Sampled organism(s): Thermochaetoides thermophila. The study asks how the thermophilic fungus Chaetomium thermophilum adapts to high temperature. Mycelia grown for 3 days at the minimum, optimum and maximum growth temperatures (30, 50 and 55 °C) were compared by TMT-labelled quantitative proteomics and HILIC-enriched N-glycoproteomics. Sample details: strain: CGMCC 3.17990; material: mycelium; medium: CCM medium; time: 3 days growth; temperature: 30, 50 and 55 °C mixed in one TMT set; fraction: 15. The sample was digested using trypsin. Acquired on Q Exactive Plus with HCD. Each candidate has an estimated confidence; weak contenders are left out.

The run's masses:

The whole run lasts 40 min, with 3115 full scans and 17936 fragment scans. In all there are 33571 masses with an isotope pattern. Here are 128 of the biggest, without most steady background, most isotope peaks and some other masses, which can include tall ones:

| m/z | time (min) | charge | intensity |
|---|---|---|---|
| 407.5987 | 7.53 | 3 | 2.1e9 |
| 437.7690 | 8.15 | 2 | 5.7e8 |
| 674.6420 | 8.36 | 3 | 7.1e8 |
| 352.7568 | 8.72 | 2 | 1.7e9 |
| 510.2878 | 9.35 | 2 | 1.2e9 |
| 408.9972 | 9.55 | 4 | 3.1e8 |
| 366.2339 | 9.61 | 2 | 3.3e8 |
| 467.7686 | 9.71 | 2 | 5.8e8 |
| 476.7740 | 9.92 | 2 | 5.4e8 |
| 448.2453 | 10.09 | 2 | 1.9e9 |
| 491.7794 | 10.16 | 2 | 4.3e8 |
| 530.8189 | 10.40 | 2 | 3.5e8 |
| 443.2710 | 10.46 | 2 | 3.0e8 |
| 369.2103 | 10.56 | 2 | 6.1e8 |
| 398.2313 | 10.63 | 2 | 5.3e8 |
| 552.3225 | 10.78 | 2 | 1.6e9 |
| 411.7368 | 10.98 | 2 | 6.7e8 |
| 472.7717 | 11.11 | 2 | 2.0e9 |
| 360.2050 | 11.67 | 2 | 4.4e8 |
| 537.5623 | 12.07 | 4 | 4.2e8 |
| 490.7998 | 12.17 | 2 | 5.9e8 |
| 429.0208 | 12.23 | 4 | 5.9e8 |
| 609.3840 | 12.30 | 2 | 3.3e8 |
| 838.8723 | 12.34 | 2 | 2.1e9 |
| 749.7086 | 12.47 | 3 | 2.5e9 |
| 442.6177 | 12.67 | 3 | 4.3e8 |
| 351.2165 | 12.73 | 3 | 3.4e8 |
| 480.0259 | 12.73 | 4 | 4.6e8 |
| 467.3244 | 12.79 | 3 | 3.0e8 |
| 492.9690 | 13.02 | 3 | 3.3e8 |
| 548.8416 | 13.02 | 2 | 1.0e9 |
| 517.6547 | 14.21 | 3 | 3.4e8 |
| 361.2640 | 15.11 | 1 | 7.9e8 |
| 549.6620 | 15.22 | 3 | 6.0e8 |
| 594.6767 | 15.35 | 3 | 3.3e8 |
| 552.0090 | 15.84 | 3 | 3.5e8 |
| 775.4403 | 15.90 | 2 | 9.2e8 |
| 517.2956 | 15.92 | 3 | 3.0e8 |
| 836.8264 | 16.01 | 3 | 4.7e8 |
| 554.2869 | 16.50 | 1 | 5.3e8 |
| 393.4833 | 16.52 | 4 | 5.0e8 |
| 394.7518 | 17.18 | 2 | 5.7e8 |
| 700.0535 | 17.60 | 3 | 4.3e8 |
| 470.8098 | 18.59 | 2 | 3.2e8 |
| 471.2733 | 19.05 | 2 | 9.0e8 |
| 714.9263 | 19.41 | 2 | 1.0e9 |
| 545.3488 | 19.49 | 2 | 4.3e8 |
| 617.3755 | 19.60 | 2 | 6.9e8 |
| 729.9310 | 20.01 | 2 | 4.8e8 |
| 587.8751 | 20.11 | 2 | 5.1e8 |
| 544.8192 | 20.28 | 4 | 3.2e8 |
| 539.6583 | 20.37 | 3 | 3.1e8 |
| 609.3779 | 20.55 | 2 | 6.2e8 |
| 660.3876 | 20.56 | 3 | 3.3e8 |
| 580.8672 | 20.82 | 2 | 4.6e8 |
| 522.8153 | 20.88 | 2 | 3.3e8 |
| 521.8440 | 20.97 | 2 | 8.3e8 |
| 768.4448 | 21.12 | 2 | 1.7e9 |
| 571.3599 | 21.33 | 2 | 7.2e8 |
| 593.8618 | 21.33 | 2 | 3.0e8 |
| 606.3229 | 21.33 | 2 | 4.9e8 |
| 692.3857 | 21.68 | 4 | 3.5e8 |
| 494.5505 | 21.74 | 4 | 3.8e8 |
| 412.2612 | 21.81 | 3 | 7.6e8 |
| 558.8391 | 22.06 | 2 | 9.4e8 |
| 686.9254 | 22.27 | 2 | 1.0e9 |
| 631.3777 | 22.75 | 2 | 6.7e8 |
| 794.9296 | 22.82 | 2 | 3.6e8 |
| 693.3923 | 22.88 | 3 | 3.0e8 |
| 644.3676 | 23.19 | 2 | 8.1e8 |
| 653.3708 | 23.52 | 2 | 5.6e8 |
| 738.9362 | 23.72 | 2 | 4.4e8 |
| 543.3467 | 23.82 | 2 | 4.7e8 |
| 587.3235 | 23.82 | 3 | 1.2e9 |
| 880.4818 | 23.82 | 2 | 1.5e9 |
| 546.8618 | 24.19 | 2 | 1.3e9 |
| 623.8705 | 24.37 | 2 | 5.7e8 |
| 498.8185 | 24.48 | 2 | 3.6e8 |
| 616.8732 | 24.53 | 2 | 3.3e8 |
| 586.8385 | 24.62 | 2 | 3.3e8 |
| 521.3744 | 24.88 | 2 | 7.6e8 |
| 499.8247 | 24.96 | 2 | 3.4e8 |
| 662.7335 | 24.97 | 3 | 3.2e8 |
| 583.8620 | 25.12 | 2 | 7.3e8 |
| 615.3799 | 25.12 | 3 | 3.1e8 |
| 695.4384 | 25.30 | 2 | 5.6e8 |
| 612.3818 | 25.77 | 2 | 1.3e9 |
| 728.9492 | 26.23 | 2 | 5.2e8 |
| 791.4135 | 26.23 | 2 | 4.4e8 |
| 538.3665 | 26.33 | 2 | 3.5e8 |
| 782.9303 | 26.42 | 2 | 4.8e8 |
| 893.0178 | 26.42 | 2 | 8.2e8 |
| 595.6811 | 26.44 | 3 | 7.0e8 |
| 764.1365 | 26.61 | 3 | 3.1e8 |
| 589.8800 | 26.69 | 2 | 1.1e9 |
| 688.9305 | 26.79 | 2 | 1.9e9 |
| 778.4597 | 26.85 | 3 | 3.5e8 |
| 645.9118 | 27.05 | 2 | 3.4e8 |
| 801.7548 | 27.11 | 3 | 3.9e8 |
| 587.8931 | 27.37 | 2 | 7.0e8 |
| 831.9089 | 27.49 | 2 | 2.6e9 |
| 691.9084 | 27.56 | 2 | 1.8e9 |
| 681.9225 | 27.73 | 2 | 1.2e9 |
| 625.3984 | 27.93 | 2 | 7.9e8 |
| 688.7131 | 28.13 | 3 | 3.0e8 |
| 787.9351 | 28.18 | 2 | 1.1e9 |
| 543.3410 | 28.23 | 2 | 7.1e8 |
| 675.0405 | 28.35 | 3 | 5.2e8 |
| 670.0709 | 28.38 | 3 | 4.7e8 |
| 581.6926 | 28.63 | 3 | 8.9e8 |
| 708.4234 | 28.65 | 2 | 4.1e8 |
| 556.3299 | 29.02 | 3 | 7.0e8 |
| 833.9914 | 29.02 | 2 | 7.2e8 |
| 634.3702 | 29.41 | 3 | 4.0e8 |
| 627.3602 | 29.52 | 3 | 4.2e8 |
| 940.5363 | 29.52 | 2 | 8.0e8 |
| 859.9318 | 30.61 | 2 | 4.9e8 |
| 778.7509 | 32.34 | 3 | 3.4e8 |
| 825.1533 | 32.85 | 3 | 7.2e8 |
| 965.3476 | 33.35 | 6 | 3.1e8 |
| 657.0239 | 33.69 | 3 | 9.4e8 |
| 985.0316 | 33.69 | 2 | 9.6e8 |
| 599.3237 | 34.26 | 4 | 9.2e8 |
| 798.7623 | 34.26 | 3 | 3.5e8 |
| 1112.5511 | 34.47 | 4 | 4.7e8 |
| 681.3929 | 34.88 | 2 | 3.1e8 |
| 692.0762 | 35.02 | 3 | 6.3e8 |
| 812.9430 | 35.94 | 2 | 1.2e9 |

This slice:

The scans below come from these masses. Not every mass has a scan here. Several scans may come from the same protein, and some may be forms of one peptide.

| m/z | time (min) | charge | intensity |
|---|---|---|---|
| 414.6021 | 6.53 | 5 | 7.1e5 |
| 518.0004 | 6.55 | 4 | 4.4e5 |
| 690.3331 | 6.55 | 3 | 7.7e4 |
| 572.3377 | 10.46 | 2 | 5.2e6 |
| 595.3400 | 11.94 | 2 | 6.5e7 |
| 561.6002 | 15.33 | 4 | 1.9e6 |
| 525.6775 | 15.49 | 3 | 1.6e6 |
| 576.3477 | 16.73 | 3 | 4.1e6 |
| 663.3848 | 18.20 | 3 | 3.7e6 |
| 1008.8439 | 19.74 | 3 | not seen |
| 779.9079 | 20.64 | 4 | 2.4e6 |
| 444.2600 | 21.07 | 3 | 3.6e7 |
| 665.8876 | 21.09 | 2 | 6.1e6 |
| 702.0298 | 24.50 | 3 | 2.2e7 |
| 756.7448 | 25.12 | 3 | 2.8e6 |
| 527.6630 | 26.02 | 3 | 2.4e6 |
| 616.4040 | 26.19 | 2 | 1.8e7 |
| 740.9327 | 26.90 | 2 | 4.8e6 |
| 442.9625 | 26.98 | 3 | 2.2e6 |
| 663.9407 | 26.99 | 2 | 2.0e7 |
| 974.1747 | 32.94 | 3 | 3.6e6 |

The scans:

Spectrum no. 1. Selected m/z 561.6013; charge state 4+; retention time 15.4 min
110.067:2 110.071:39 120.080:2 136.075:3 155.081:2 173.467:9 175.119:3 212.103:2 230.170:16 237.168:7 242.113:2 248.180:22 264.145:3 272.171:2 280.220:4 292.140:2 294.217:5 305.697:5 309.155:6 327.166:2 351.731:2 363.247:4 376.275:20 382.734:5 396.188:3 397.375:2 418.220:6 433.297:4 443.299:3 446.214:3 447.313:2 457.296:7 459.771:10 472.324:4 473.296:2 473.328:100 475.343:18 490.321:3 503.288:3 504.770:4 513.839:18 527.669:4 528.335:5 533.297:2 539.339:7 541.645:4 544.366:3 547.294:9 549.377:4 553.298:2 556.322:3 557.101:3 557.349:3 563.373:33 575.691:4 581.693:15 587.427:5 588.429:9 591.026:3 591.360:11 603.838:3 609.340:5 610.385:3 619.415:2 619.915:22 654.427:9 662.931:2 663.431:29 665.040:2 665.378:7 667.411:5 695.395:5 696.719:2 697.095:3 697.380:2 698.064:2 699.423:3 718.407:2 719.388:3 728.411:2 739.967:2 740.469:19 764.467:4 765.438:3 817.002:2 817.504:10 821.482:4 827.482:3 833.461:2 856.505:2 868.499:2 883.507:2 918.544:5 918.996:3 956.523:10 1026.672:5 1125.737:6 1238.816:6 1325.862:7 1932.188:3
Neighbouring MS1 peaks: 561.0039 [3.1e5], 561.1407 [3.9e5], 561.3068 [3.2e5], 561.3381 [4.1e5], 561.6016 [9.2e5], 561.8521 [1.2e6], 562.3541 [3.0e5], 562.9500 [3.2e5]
Peak assignments: immonium H at 110.071; int PG at 155.081; int GPG at 212.103; whole tag at 230.170; y2++ at 237.168; int SPG at 242.113; int PGH at 292.140; b1++ at 294.217; y3++ at 305.697; int PGPG at 309.155; int PTQ at 327.166; y1+ at 376.275; y5++ at 382.734; int PGPGH at 446.214; b4++ at 457.296; y7++ at 459.771; y2+ at 473.328; y8++ at 503.288; b5++ at 513.839; parent-H2O++++ at 557.101; parent-NH3++++ at 557.349; b6++ at 563.373; b1+ at 587.427; b13+++ at 591.026; y3+ at 610.385; b7++ at 619.915; b8-H2O++ at 654.427; b8++ at 663.431; y4+ at 667.411; b10++ at 740.469; y5+ at 764.467; b12++ at 817.504; y6+ at 821.482; y7+ at 918.544; b5+ at 1026.672; b6+ at 1125.737; b7+ at 1238.816; b8+ at 1325.862
Top candidate: [TMT6plex]-K[TMT6plex]PTQLVISPGPGHPK[TMT6plex] - firm, 99%
Protein: Multifunctional tryptophan biosynthesis protein (CTHT_0070860, G0SFH6, Chaetomium thermophilum)

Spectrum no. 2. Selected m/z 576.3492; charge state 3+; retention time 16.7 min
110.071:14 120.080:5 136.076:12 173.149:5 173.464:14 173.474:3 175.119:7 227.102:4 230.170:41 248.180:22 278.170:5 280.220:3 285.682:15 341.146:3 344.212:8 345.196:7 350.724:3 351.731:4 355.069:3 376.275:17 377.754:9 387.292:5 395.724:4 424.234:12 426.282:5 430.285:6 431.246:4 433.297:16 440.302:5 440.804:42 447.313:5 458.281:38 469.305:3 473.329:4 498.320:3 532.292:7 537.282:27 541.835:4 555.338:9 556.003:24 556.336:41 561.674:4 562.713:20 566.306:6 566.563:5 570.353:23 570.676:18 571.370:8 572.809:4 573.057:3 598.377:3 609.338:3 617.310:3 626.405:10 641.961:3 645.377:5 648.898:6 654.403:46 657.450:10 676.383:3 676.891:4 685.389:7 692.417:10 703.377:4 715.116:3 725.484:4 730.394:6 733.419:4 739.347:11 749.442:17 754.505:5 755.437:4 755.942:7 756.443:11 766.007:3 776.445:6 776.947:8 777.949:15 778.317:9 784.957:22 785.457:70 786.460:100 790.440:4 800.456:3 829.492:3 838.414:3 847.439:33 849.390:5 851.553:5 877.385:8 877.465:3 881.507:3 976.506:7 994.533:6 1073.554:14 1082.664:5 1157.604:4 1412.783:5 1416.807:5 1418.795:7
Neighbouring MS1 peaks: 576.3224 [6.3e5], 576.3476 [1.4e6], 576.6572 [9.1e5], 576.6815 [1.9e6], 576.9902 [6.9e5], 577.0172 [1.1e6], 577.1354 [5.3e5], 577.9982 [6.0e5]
Peak assignments: immonium F at 120.080; whole tag at 230.170; b1+ at 344.212; y1+ at 376.275; b2+ at 431.246; y3++ at 440.804; y4++ at 498.320; b3+ at 532.292; y5++ at 541.835; parent-H2O+++ at 570.353; parent-NH3+++ at 570.676; y6++ at 598.377; b4+ at 645.377; y7++ at 648.898; b8++ at 676.383; b8++ iso1 at 676.891; y8++ at 692.417; b6+ at 847.439; b7-H2O+ at 976.506; y5+ at 1082.664
Top candidate: [TMT6plex]-NSTISDFK[TMT6plex]K[TMT6plex] - firm, 99%
Protein: RNA helicase (CTHT_0009560, G0S0C8, Chaetomium thermophilum)

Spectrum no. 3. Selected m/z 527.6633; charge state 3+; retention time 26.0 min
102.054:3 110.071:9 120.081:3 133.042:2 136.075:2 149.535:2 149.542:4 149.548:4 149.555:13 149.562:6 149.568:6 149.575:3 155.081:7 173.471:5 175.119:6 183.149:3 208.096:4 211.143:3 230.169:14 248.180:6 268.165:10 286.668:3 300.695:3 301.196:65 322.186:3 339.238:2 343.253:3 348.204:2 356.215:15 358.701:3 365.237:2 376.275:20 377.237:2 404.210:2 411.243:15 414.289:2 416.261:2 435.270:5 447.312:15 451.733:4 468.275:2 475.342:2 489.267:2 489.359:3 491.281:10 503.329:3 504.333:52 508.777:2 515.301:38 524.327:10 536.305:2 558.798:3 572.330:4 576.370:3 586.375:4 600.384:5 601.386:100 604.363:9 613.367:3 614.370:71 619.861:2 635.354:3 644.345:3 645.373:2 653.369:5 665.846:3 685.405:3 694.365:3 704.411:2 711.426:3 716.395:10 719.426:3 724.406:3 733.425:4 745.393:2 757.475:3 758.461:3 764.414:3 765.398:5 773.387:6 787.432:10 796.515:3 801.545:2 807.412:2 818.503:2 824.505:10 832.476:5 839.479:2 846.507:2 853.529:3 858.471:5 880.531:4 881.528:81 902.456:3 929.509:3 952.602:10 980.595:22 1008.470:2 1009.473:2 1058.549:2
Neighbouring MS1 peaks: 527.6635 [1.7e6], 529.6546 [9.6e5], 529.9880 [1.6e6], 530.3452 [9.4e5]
Peak assignments: int PG at 155.081; int PL-CO at 183.149; int PL at 211.143; whole tag at 230.169; int PLG at 268.165; y4++ at 301.196; b1+ at 343.253; y1+ at 376.275; y2+ at 447.312; y3+ at 504.333; b3+ at 515.301; a4+ at 586.375; y4+ at 601.386; b4+ at 614.370; y11++ at 619.861; b5+ at 711.426; y6+ at 757.475; a6+ at 796.515; b6+ at 824.505; y7-NH3+ at 853.529; b7+ at 881.528; a8+ at 952.602; b8+ at 980.595
Top candidate: [TMT6plex]-LGDVPLGVPGAK[TMT6plex] - firm, 99%
Protein: RNA helicase (CTHT_0009560, G0S0C8, Chaetomium thermophilum)

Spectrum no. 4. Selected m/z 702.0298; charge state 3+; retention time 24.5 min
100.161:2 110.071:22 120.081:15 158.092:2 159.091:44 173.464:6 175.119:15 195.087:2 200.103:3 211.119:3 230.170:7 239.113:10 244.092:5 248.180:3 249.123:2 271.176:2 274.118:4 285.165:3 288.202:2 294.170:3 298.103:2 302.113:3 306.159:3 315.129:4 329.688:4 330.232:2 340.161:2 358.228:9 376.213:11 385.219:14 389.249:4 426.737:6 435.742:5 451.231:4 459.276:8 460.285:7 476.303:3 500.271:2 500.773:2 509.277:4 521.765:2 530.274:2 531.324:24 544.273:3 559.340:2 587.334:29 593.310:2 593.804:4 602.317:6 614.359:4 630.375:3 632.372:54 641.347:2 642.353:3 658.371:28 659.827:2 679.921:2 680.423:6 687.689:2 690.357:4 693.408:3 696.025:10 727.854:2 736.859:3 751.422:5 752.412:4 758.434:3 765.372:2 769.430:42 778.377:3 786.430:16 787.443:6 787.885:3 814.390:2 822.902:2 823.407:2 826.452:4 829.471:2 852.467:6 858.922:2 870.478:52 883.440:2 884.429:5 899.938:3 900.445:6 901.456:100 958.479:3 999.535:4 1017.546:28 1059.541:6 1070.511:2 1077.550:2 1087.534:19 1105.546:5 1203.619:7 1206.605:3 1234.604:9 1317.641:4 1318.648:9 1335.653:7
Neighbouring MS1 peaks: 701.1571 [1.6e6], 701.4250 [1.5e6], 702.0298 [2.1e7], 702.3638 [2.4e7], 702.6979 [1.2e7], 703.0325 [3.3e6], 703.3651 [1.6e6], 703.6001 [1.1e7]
Peak assignments: immonium H at 110.071; immonium F at 120.081; y1-NH3+ at 158.092; immonium W at 159.091; y1+ at 175.119; int QA at 200.103; int TH-CO at 211.119; whole tag at 230.170; int TH at 239.113; int QD at 244.092; int FT at 249.123; y2-NH3+ at 271.176; int DW-CO at 274.118; y2+ at 288.202; int DW at 302.113; int AQD at 315.129; a1+ at 330.232; int THT at 340.161; b1+ at 358.228; y7-H2O++ at 376.213; y7++ at 385.219; y3+ at 389.249; y8-H2O++ at 426.737; y8++ at 435.742; b2+ at 459.276; y4+ at 460.285; y9-H2O++ at 500.271; y9-H2O++ iso1 at 500.773; y9++ at 509.277; y5+ at 531.324; a3+ at 559.340; b3+ at 587.334; y10-H2O++ at 593.310; y10-NH3++ at 593.804; y10++ at 602.317; y6-H2O+ at 614.359; a4+ at 630.375; y6+ at 632.372; b4-NH3+ at 641.347; b4+ at 658.371; y11++ at 659.827; parent-H2O+++ at 696.025; b10-H2O++ at 727.854; b10++ at 736.859; y7-H2O+ at 751.422; a5+ at 758.434; y7+ at 769.430; b11-H2O++ at 778.377; b5+ at 786.430; b12-NH3++ at 814.390; b12++ at 822.902; y14++ at 823.407; y8-H2O+ at 852.467; y8+ at 870.478; b6-H2O+ at 883.440; b6-NH3+ at 884.429; b14-H2O++ at 899.938; b6+ at 901.456; y9-H2O+ at 999.535; y9+ at 1017.546; a7+ at 1059.541; b7-NH3+ at 1070.511; b7+ at 1087.534; y10+ at 1203.619; a8+ at 1206.605; b8+ at 1234.604; b9-H2O+ at 1317.641; y11+ at 1318.648; b9+ at 1335.653
Top candidate: [TMT6plex]-QTQAQDWFTHTAATLR - firm, 99%
Protein: Multifunctional tryptophan biosynthesis protein (CTHT_0070860, G0SFH6, Chaetomium thermophilum)

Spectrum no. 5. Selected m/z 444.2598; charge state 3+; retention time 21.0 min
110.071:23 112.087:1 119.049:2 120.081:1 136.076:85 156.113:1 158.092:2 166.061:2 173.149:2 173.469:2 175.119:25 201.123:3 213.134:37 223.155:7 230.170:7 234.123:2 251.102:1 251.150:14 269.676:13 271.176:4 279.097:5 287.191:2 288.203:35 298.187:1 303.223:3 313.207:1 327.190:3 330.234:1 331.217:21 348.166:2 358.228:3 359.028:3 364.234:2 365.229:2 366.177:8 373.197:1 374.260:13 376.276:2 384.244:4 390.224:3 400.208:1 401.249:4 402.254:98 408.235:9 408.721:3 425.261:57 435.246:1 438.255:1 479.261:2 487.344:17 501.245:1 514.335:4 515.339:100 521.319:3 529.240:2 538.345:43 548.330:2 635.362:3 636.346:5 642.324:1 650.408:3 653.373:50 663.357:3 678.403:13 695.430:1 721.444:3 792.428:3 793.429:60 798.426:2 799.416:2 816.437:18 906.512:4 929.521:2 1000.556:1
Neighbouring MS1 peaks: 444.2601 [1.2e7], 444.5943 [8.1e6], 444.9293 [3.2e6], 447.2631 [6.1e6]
Peak assignments: immonium H at 110.071; immonium R-NH3 at 112.087; immonium Y at 136.076; y1-NH3+ at 158.092; y1+ at 175.119; y3++ at 213.134; int LH-CO at 223.155; whole tag at 230.170; int YD-CO at 251.102; int LH at 251.150; y4++ at 269.676; y2-NH3+ at 271.176; int YD at 279.097; y2+ at 288.203; a1+ at 303.223; y5++ at 327.190; b1+ at 331.217; int LHL at 364.234; int DLH at 366.177; a2+ at 374.260; b2-H2O+ at 384.244; y6-NH3++ at 400.208; b2+ at 402.254; y3-NH3+ at 408.235; y6++ at 408.721; y3+ at 425.261; parent-H2O+++ at 438.255; int DLHL at 479.261; a3+ at 487.344; b3+ at 515.339; y4-NH3+ at 521.319; int YDLH at 529.240; y4+ at 538.345; y5-H2O+ at 635.362; y5-NH3+ at 636.346; a4+ at 650.408; y5+ at 653.373; b4+ at 678.403; b5+ at 793.429; y6-H2O+ at 798.426; y6-NH3+ at 799.416; y6+ at 816.437; b6+ at 906.512; y7+ at 929.521; y8+ at 1000.556
Top candidate: [TMT6plex]-TALYDLHLR - firm, 99%
Protein: Aminomethyltransferase (CTHT_0009890, G0S0G0, Chaetomium thermophilum)

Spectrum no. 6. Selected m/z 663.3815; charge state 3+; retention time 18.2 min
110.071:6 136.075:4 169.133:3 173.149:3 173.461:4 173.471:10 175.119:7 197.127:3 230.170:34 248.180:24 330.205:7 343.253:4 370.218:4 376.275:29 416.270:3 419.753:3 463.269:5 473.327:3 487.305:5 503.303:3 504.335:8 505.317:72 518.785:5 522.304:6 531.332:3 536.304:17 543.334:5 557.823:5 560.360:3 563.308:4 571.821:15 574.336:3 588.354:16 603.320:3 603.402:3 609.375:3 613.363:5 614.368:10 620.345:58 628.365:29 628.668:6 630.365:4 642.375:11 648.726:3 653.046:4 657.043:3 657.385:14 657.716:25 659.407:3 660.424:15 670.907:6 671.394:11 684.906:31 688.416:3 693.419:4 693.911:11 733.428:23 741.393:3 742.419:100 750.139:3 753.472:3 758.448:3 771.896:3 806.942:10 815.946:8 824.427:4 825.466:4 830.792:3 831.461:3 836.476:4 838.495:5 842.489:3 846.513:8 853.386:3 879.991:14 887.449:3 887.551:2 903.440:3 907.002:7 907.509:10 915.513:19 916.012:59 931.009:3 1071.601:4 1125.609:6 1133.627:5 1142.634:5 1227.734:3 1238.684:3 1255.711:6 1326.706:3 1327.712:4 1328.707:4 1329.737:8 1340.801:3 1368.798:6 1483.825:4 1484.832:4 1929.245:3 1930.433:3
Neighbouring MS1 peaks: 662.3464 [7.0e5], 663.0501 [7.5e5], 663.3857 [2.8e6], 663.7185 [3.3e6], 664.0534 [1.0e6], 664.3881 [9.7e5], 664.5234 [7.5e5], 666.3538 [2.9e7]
Peak assignments: int PV-CO at 169.133; int PV at 197.127; whole tag at 230.170; b4++ at 330.205; b5-NH3++ at 370.218; y1+ at 376.275; b2+ at 416.270; b6-NH3++ at 419.753; b7-NH3++ at 463.269; y2-H2O+ at 487.305; b3+ at 503.303; y2+ at 505.317; b8++ at 536.304; b9-NH3++ at 563.308; b9++ at 571.821; y3-NH3+ at 603.320; y3+ at 620.345; b10++ at 628.365; b4-NH3+ at 642.375; parent-H2O+++ at 657.385; parent-NH3+++ at 657.716; b4+ at 659.407; b11++ at 684.906; y4+ at 733.428; b12++ at 742.419; b13++ at 806.942; y13++ at 836.476; b6-NH3+ at 838.495; y5+ at 846.513; b8+ at 1071.601; b9-NH3+ at 1125.609; y8+ at 1133.627; b9+ at 1142.634; b10-NH3+ at 1238.684; b10+ at 1255.711; y10+ at 1329.737; a11+ at 1340.801; b11+ at 1368.798; b12+ at 1483.825; b12+ iso1 at 1484.832
Top candidate: [TMT6plex]-SVSRPVSEALLN[Deamidated]EK[TMT6plex] - firm, 99%
Protein: MICOS complex subunit MIC10 (CTHT_0022940, G0S4I4, Chaetomium thermophilum)

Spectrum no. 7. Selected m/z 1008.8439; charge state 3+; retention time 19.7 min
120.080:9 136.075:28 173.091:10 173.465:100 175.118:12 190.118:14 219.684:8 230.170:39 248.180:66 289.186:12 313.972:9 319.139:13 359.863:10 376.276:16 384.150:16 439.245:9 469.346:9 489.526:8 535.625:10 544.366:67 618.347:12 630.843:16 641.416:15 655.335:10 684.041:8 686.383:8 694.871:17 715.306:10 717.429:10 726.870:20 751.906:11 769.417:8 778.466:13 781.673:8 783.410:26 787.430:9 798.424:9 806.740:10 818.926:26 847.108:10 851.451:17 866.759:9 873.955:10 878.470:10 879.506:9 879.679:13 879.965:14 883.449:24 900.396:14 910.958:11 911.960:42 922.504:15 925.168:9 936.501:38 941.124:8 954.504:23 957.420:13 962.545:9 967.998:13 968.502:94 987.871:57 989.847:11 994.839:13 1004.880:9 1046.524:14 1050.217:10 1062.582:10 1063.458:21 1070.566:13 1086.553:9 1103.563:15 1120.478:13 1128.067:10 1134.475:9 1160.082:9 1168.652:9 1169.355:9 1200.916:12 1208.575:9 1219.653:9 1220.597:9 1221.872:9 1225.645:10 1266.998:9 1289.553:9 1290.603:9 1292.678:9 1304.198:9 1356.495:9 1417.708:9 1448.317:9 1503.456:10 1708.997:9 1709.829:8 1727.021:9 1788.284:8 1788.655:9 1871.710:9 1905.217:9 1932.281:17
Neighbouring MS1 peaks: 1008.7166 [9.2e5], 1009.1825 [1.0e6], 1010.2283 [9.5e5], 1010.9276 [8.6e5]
Peak assignments: nothing assigned
Top candidate: no reliable match

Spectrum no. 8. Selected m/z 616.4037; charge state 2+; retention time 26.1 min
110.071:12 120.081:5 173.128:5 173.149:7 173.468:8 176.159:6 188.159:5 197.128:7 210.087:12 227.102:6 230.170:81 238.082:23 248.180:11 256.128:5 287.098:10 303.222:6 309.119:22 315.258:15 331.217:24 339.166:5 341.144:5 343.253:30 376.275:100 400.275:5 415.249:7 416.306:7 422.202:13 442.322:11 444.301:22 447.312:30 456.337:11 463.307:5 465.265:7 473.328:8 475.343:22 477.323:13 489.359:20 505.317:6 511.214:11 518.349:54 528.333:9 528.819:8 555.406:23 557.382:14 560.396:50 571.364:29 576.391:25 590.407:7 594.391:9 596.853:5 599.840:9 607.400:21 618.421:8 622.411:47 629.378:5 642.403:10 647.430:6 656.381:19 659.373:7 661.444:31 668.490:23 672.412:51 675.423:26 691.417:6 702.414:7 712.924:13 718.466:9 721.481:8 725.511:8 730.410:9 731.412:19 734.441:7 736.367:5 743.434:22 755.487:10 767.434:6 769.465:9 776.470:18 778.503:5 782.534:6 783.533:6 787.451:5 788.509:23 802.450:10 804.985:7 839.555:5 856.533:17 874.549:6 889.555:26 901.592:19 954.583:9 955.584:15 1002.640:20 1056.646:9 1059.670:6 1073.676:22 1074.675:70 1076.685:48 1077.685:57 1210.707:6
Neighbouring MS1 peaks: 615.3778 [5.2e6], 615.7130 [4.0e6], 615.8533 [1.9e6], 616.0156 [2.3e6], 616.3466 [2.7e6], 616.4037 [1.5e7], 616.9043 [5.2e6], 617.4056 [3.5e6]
Peak assignments: whole tag at 230.170; a1+ at 303.222; b1+ at 331.217; y1+ at 376.275; a2+ at 416.306; b2+ at 444.301; y2+ at 489.359; b3+ at 557.382; y3+ at 560.396; parent-H2O++ at 607.400; b4+ at 672.412; y4+ at 675.423; y5+ at 788.509; b6+ at 856.533; y6+ at 901.592
Top candidate: [TMT6plex]-TIIDALK[TMT6plex] - tentative, 45%; [TMT6plex]-IIDALTK[TMT6plex] - speculative, 35%
Likely also present: [TMT6plex]-IVIIGGGDTATVAAK[TMT6plex], charge 3, m/z 615.38; its peaks: b2+ at 442.322; y2+ at 447.312; y3+ at 518.349; b3+ at 555.406; b4+ at 668.490; y5+ at 718.466; b5+ at 725.511; b6+ at 782.534; b7+ at 839.555; b8+ at 954.583

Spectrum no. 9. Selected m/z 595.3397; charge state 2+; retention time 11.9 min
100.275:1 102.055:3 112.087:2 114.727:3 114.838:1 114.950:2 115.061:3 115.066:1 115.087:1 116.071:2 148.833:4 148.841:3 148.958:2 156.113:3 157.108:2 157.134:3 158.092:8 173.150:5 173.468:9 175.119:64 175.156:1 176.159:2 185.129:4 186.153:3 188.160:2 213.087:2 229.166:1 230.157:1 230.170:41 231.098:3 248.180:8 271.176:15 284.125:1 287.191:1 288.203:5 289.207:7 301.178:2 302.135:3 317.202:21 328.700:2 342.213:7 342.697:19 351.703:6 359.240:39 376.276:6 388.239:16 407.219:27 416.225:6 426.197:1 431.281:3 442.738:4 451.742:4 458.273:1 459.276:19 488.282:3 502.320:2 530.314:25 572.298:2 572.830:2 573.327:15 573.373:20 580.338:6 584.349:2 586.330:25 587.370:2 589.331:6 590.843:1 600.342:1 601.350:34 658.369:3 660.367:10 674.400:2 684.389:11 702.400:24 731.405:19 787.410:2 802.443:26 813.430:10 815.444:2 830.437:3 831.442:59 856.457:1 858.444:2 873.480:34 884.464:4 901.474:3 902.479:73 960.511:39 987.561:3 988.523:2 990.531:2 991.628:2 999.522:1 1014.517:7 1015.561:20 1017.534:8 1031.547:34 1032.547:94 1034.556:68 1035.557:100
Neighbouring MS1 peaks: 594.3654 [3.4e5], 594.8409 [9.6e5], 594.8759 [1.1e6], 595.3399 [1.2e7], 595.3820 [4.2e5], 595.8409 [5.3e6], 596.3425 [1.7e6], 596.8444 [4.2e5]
Peak assignments: immonium E at 102.055; immonium R-NH3 at 112.087; y1-H2O+ at 157.108; int AI-CO at 157.134; y1-NH3+ at 158.092; y1+ at 175.119; int AI at 185.129; int TE-H2O at 213.087; whole tag at 230.170; int TE at 231.098; y2-NH3+ at 271.176; int ATE-H2O at 284.125; y2+ at 288.203; a1+ at 289.207; int ATE at 302.135; b1+ at 317.202; y3-NH3+ at 342.213; y3+ at 359.240; b2+ at 388.239; a3+ at 431.281; b3+ at 459.276; y4+ at 488.282; a4+ at 502.320; b4+ at 530.314; y5-NH3+ at 572.298; parent-H2O++ at 586.330; y5+ at 589.331; b5+ at 601.350; y6+ at 660.367; a6+ at 674.400; b6-H2O+ at 684.389; b6+ at 702.400; y7+ at 731.405; y8+ at 802.443; b7-H2O+ at 813.430; b7+ at 831.442; y9-NH3+ at 856.457; y9+ at 873.480; b8-H2O+ at 884.464; b8+ at 902.479; a9+ at 987.561; b9+ at 1015.561
Top candidate: [TMT6plex]-SAAAATEAIR - firm, 99%
Protein: Multifunctional tryptophan biosynthesis protein (CTHT_0070860, G0SFH6, Chaetomium thermophilum)

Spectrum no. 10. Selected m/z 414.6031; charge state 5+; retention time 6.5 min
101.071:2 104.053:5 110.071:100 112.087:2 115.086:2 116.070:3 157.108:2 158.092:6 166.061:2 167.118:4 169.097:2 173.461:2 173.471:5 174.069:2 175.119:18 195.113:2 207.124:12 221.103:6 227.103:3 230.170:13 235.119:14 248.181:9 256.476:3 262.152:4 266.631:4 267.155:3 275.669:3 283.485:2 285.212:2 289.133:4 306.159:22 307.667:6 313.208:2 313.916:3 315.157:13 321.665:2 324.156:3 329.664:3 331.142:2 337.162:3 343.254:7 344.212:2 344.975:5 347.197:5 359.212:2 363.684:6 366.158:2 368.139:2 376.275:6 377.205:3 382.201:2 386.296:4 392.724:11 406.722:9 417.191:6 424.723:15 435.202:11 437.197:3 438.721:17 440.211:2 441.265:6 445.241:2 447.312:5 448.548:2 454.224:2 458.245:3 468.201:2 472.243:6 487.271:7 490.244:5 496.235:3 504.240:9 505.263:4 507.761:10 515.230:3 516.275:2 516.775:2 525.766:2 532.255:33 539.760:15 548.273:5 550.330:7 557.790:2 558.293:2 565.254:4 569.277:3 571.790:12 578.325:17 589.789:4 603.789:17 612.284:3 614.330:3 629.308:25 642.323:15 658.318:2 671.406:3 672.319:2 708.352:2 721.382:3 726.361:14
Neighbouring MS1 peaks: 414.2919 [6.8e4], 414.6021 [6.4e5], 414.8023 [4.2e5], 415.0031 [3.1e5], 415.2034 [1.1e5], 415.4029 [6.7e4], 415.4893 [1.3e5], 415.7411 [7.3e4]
Peak assignments: immonium Q at 101.071; immonium M at 104.053; immonium H at 110.071; immonium R-NH3 at 112.087; y1-H2O+ at 157.108; y1-NH3+ at 158.092; int PP-CO at 167.118; y1+ at 175.119; int PP at 195.113; int HP-CO at 207.124; int PE at 227.103; whole tag at 230.170; int HP at 235.119; y4++ at 266.631; y2-NH3+ at 289.133; y2+ at 306.159; y5++ at 315.157; b3++ at 321.665; int PPE at 324.156; int MAQ at 331.142; int AQH at 337.162; y6++ at 363.684; int PHM at 366.158; b1+ at 377.205; y3-H2O+ at 417.191; y3+ at 435.202; int PHMA at 437.197; b5++ at 438.721; b2-CH4SO+ at 441.265; b9+++ at 448.548; int HMAQ at 468.201; b6++ at 504.240; b2+ at 505.263; y4-NH3+ at 515.230; y4+ at 532.255; b7++ at 539.760; int PHMAQ at 565.254; b3-CH4SO+ at 578.325; b8++ at 603.789; y5-NH3+ at 612.284; a3+ at 614.330; y5+ at 629.308; b3+ at 642.323; b9++ at 672.319; y6-H2O+ at 708.352; y6+ at 726.361
Top candidate: [TMT6plex]-M[Oxidation]QHPHMAQHPPPEMR - firm, 99%
Protein: LsmAD domain-containing protein (CTHT_0015730, G0S224, Chaetomium thermophilum)

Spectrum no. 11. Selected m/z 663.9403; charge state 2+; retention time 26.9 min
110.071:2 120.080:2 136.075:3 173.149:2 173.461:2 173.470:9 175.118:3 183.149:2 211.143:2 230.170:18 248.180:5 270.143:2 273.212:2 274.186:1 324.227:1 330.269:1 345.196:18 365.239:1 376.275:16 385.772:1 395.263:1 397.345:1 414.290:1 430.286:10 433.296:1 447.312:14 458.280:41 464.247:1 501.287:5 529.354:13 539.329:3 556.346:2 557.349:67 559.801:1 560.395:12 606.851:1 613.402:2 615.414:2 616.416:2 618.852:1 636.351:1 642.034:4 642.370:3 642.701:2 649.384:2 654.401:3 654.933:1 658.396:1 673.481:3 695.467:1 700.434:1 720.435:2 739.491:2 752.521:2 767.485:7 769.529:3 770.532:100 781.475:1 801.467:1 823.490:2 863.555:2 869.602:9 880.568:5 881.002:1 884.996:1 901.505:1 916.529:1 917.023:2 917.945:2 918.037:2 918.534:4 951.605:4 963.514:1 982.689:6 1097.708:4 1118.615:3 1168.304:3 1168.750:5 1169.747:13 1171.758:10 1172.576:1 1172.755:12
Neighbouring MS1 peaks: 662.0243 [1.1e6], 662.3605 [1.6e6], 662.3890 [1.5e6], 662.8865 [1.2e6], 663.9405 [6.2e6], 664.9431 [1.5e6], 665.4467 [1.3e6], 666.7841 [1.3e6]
Peak assignments: int PI-CO at 183.149; int PI at 211.143; whole tag at 230.170; int PII at 324.227; b1+ at 345.196; y1+ at 376.275; y5++ at 385.772; int PIIA at 395.263; a2+ at 430.286; y2+ at 447.312; b2+ at 458.280; a3+ at 529.354; b3+ at 557.349; y3+ at 560.395; b4+ at 654.401; parent-H2O++ at 654.933; y4+ at 673.481; a5+ at 739.491; b5+ at 767.485; y5+ at 770.532; y6+ at 869.602; b6+ at 880.568; b7+ at 951.605; y7+ at 982.689
Top candidate: [TMT6plex]-DLVPIIAK[TMT6plex] - firm, 99%
Protein: LsmAD domain-containing protein (CTHT_0015730, G0S224, Chaetomium thermophilum)

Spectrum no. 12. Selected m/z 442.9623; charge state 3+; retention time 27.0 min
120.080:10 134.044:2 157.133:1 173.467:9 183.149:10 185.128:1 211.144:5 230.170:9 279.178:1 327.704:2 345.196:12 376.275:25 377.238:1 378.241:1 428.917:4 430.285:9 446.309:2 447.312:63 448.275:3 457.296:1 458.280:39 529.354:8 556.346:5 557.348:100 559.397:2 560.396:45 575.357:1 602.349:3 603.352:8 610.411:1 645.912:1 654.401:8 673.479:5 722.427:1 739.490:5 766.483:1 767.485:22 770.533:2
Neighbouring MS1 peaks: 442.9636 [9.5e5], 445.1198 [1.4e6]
Same neutral mass as scan 11, in a different charge state and at about the same time. The peaks in common include scan 11's b3+, b4+, b5+, y1+, y2+, y3+, y4+ and y5+.
Peak assignments: int IA-CO at 157.133; int PI-CO at 183.149; int IA at 185.128; int PI at 211.144; whole tag at 230.170; b1+ at 345.196; y1+ at 376.275; a2+ at 430.285; y2+ at 447.312; b2+ at 458.280; a3+ at 529.354; b3+ at 557.348; y3+ at 560.396; b4+ at 654.401; y4+ at 673.479; a5+ at 739.490; b5+ at 767.485; y5+ at 770.533
Top candidate: [TMT6plex]-DLVPIIAK[TMT6plex] - firm, 99%
Protein: LsmAD domain-containing protein (CTHT_0015730, G0S224, Chaetomium thermophilum)

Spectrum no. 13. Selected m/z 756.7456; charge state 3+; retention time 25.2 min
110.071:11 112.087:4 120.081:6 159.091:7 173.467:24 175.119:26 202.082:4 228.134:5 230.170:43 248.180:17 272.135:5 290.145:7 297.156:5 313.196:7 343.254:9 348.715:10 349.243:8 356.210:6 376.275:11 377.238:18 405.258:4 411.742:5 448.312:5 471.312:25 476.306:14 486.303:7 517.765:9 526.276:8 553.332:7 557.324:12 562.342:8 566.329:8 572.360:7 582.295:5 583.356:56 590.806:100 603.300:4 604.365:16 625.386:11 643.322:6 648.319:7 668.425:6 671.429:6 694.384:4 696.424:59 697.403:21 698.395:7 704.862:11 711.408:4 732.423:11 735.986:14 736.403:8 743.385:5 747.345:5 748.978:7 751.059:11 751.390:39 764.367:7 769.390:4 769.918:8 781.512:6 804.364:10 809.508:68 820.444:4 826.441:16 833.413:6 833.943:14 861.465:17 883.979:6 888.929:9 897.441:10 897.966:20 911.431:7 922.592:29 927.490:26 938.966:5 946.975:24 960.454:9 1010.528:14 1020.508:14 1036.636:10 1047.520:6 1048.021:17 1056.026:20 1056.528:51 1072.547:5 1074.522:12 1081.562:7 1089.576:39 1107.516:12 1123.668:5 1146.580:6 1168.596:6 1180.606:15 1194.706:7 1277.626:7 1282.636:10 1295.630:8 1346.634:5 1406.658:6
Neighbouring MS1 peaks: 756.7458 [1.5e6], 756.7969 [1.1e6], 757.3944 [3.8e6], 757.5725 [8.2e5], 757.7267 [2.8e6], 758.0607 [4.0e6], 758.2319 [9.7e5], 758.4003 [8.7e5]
Peak assignments: immonium R-NH3 at 112.087; y1+ at 175.119; whole tag at 230.170; b1+ at 343.254; b2+ at 471.312; y4+ at 486.303; y5-NH3+ at 566.329; y5+ at 583.356; b4+ at 625.386; a5+ at 668.425; b5+ at 696.424; y6+ at 697.403; a6+ at 781.512; b6+ at 809.508; y7+ at 826.441; b7+ at 922.592; y8+ at 927.490; y9-CH4SO+ at 1010.528; b8+ at 1036.636; y9+ at 1074.522; y10-CH4SO+ at 1081.562; b9+ at 1123.668; y11-CH4SO+ at 1168.596; b10+ at 1194.706; y12-CH4SO+ at 1282.636; y12+ at 1346.634
Top candidate: [TMT6plex]-IQPGAILNSAM[Oxidation]TENPPTLR - firm, 99%
Protein: Large ribosomal subunit protein mL38 (CTHT_0028920, G0S7V2, Chaetomium thermophilum)

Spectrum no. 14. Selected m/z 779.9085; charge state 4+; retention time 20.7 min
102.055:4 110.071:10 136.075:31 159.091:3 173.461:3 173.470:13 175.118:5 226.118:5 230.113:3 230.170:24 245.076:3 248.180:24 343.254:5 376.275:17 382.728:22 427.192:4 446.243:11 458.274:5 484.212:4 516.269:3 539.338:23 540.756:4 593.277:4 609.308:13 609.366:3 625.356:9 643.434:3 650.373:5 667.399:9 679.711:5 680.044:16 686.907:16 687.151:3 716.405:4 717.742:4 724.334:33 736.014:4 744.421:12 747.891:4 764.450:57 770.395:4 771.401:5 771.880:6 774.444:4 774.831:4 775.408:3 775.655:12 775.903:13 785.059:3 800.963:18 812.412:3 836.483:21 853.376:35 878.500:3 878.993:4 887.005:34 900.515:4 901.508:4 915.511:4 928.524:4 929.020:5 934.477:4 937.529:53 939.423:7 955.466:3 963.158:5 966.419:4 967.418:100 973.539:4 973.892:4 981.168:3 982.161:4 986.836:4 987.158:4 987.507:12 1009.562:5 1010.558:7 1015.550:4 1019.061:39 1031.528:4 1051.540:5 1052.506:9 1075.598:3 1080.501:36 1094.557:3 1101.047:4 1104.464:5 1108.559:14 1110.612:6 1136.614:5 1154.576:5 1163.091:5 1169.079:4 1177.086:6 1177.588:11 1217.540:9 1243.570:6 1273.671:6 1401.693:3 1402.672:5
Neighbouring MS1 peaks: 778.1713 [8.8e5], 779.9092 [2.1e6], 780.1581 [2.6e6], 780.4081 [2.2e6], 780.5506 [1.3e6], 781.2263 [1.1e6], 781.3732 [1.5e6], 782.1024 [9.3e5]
Peak assignments: immonium E at 102.055; immonium H at 110.071; immonium Y at 136.075; int PQ at 226.118; whole tag at 230.170; int DE at 245.076; y1+ at 376.275; y4++ at 382.728; b2+ at 446.243; y7+++ at 458.274; y2+ at 539.338; b3+ at 609.308; int K[TMT6plex]NH at 609.366; y12+++ at 625.356; y3-NH3+ at 650.373; y3+ at 667.399; y13+++ at 679.711; y7++ at 686.907; b4+ at 724.334; y8++ at 744.421; y4+ at 764.450; parent-H2O++++ at 775.408; parent-NH3++++ at 775.655; parent-NH3++++ iso1 at 775.903; b16+++ at 785.059; y9++ at 800.963; y10++ at 836.483; b5+ at 853.376; y11-NH3++ at 878.500; y11-NH3++ iso1 at 878.993; y11++ at 887.005; y5+ at 901.508; y12-H2O++ at 928.524; y12-NH3++ at 929.020; y12++ at 937.529; a6+ at 939.423; b6+ at 967.418; y6+ at 1015.550; y13++ at 1019.061; b14++ at 1051.540; a7+ at 1052.506; y14++ at 1075.598; b7+ at 1080.501; b15++ at 1108.559; b16++ at 1177.086; b16++ iso1 at 1177.588; b8+ at 1243.570
Top candidate: [TMT6plex]-TDYDENIYTTAIDK[TMT6plex]NHPQYK[TMT6plex] - firm, 99%
Protein: LsmAD domain-containing protein (CTHT_0015730, G0S224, Chaetomium thermophilum)

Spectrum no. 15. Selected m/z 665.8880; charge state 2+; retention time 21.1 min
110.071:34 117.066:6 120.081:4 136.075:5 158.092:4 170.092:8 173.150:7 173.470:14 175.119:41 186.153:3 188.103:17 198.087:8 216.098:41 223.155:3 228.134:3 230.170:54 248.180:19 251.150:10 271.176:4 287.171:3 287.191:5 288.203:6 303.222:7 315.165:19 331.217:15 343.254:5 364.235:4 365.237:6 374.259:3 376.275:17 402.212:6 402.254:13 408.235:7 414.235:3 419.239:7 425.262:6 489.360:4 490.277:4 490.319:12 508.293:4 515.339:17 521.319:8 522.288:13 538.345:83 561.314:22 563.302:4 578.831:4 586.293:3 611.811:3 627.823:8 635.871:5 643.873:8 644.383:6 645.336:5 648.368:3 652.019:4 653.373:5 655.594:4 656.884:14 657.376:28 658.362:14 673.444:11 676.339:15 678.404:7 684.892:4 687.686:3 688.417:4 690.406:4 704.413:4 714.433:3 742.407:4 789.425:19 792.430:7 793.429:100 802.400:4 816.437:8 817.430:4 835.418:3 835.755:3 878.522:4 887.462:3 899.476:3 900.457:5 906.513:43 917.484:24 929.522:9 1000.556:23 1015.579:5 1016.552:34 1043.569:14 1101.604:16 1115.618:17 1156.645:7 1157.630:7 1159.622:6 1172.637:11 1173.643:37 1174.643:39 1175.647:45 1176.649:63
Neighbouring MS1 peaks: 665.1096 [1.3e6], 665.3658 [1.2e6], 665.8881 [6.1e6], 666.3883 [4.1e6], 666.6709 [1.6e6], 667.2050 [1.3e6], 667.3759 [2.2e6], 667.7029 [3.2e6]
The same neutral mass as scan 5, in a different charge state and at about the same time. Shared peaks include that scan's y1+, y2+, y3+, y4+, y5+, y6+, y7+ and y8+.
Peak assignments: immonium H at 110.071; immonium Y at 136.075; y1-NH3+ at 158.092; y1+ at 175.119; whole tag at 230.170; y2-NH3+ at 271.176; y2+ at 288.203; a1+ at 303.222; b1+ at 331.217; int LHL at 364.235; a2+ at 374.259; b2+ at 402.254; y3-NH3+ at 408.235; y3+ at 425.262; b3+ at 515.339; y4-NH3+ at 521.319; b7++ at 522.288; y4+ at 538.345; b8++ at 578.831; y5+ at 653.373; parent-H2O++ at 656.884; parent-NH3++ at 657.376; b4+ at 678.404; b5+ at 793.429; y6+ at 816.437; a6+ at 878.522; b6+ at 906.513; y7+ at 929.522; y8+ at 1000.556; a7+ at 1015.579; b7+ at 1043.569; b8+ at 1156.645
Top candidate: [TMT6plex]-TALYDLHLR - firm, 99%
Protein: Aminomethyltransferase (CTHT_0009890, G0S0G0, Chaetomium thermophilum)

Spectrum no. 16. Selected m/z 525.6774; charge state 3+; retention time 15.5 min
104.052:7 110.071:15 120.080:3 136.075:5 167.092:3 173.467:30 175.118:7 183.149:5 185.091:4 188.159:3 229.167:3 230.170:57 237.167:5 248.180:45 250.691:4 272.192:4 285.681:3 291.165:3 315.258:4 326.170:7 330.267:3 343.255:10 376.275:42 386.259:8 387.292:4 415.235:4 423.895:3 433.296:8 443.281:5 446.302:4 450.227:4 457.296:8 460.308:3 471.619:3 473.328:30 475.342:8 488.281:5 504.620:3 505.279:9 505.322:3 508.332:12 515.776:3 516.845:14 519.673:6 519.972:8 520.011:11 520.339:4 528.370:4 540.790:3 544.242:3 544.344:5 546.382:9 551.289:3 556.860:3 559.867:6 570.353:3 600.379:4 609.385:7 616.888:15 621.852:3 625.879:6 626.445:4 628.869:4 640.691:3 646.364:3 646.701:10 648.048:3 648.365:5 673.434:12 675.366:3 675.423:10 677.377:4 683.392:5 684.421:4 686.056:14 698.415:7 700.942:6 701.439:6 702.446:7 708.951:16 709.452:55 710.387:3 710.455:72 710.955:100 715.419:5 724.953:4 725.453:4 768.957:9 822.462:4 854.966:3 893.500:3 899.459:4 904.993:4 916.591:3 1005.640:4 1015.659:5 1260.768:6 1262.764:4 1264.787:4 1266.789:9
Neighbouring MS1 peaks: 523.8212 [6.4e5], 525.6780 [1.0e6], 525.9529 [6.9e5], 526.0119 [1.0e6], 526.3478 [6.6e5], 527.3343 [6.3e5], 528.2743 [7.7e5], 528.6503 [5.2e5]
Peak assignments: whole tag at 230.170; a1+ at 315.258; b1+ at 343.255; y1+ at 376.275; y4++ at 446.302; b2+ at 457.296; parent-H2O+++ at 519.673; y6++ at 559.867; b7++ at 600.379; y7++ at 616.888; b4+ at 684.421; y5+ at 1005.640
Top candidate: [TMT6plex]-LNINTGK[TMT6plex]K[TMT6plex] - good, 90%
Protein: Nucleotide exchange factor SIL1 (CTHT_0009150, G0S087, Chaetomium thermophilum)

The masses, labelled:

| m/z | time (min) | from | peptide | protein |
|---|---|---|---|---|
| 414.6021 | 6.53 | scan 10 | [TMT6plex]-M[Oxidation]QHPHMAQHPPPEMR | LsmAD domain-containing protein (G0S224) |
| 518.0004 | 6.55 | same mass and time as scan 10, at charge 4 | [TMT6plex]-M[Oxidation]QHPHMAQHPPPEMR | LsmAD domain-containing protein (G0S224) |
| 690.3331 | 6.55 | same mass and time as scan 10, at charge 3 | [TMT6plex]-M[Oxidation]QHPHMAQHPPPEMR | LsmAD domain-containing protein (G0S224) |
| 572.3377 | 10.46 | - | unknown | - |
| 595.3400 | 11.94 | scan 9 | [TMT6plex]-SAAAATEAIR | Multifunctional tryptophan biosynthesis protein (G0SFH6) |
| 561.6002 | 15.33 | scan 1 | [TMT6plex]-K[TMT6plex]PTQLVISPGPGHPK[TMT6plex] | Multifunctional tryptophan biosynthesis protein (G0SFH6) |
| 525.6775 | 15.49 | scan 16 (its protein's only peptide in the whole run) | [TMT6plex]-LNINTGK[TMT6plex]K[TMT6plex] | Nucleotide exchange factor SIL1 (G0S087) (rests on one peptide) |
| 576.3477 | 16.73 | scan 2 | [TMT6plex]-NSTISDFK[TMT6plex]K[TMT6plex] | RNA helicase (G0S0C8) |
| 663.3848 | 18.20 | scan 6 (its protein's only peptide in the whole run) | [TMT6plex]-SVSRPVSEALLN[Deamidated]EK[TMT6plex] | MICOS complex subunit MIC10 (G0S4I4) (rests on one peptide) |
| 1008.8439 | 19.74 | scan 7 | unknown | - |
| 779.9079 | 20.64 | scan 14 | [TMT6plex]-TDYDENIYTTAIDK[TMT6plex]NHPQYK[TMT6plex] | LsmAD domain-containing protein (G0S224) |
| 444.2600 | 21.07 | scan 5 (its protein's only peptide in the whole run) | [TMT6plex]-TALYDLHLR | Aminomethyltransferase (G0S0G0) (rests on one peptide) |
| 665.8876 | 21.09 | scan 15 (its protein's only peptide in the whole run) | [TMT6plex]-TALYDLHLR | Aminomethyltransferase (G0S0G0) (rests on one peptide) |
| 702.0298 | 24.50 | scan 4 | [TMT6plex]-QTQAQDWFTHTAATLR | Multifunctional tryptophan biosynthesis protein (G0SFH6) |
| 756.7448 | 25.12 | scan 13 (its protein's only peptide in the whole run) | [TMT6plex]-IQPGAILNSAM[Oxidation]TENPPTLR | Large ribosomal subunit protein mL38 (G0S7V2) (rests on one peptide) |
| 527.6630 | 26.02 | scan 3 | [TMT6plex]-LGDVPLGVPGAK[TMT6plex] | RNA helicase (G0S0C8) |
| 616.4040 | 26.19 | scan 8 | [TMT6plex]-TIIDALK[TMT6plex] (only a guess) | - |
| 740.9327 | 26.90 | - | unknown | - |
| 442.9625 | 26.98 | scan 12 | [TMT6plex]-DLVPIIAK[TMT6plex] | LsmAD domain-containing protein (G0S224) |
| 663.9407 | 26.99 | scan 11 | [TMT6plex]-DLVPIIAK[TMT6plex] | LsmAD domain-containing protein (G0S224) |
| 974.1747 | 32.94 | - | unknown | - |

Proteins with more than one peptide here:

- Scans 1, 4 and 9: 3 peptides of Multifunctional tryptophan biosynthesis protein (CTHT_0070860, G0SFH6, Chaetomium thermophilum). These scans cover residues 65-79, 537-546 and 598-613 of its 775 residues.
- Scans 2 and 3: 2 peptides of RNA helicase (CTHT_0009560, G0S0C8, Chaetomium thermophilum). These scans cover residues 301-312 and 867-875 of its 1198 residues.
- Scans 10, 11, 12 and 14: 3 peptides of LsmAD domain-containing protein (CTHT_0015730, G0S224, Chaetomium thermophilum). These scans cover residues 231-250, 545-552 and 687-701 of its 1092 residues.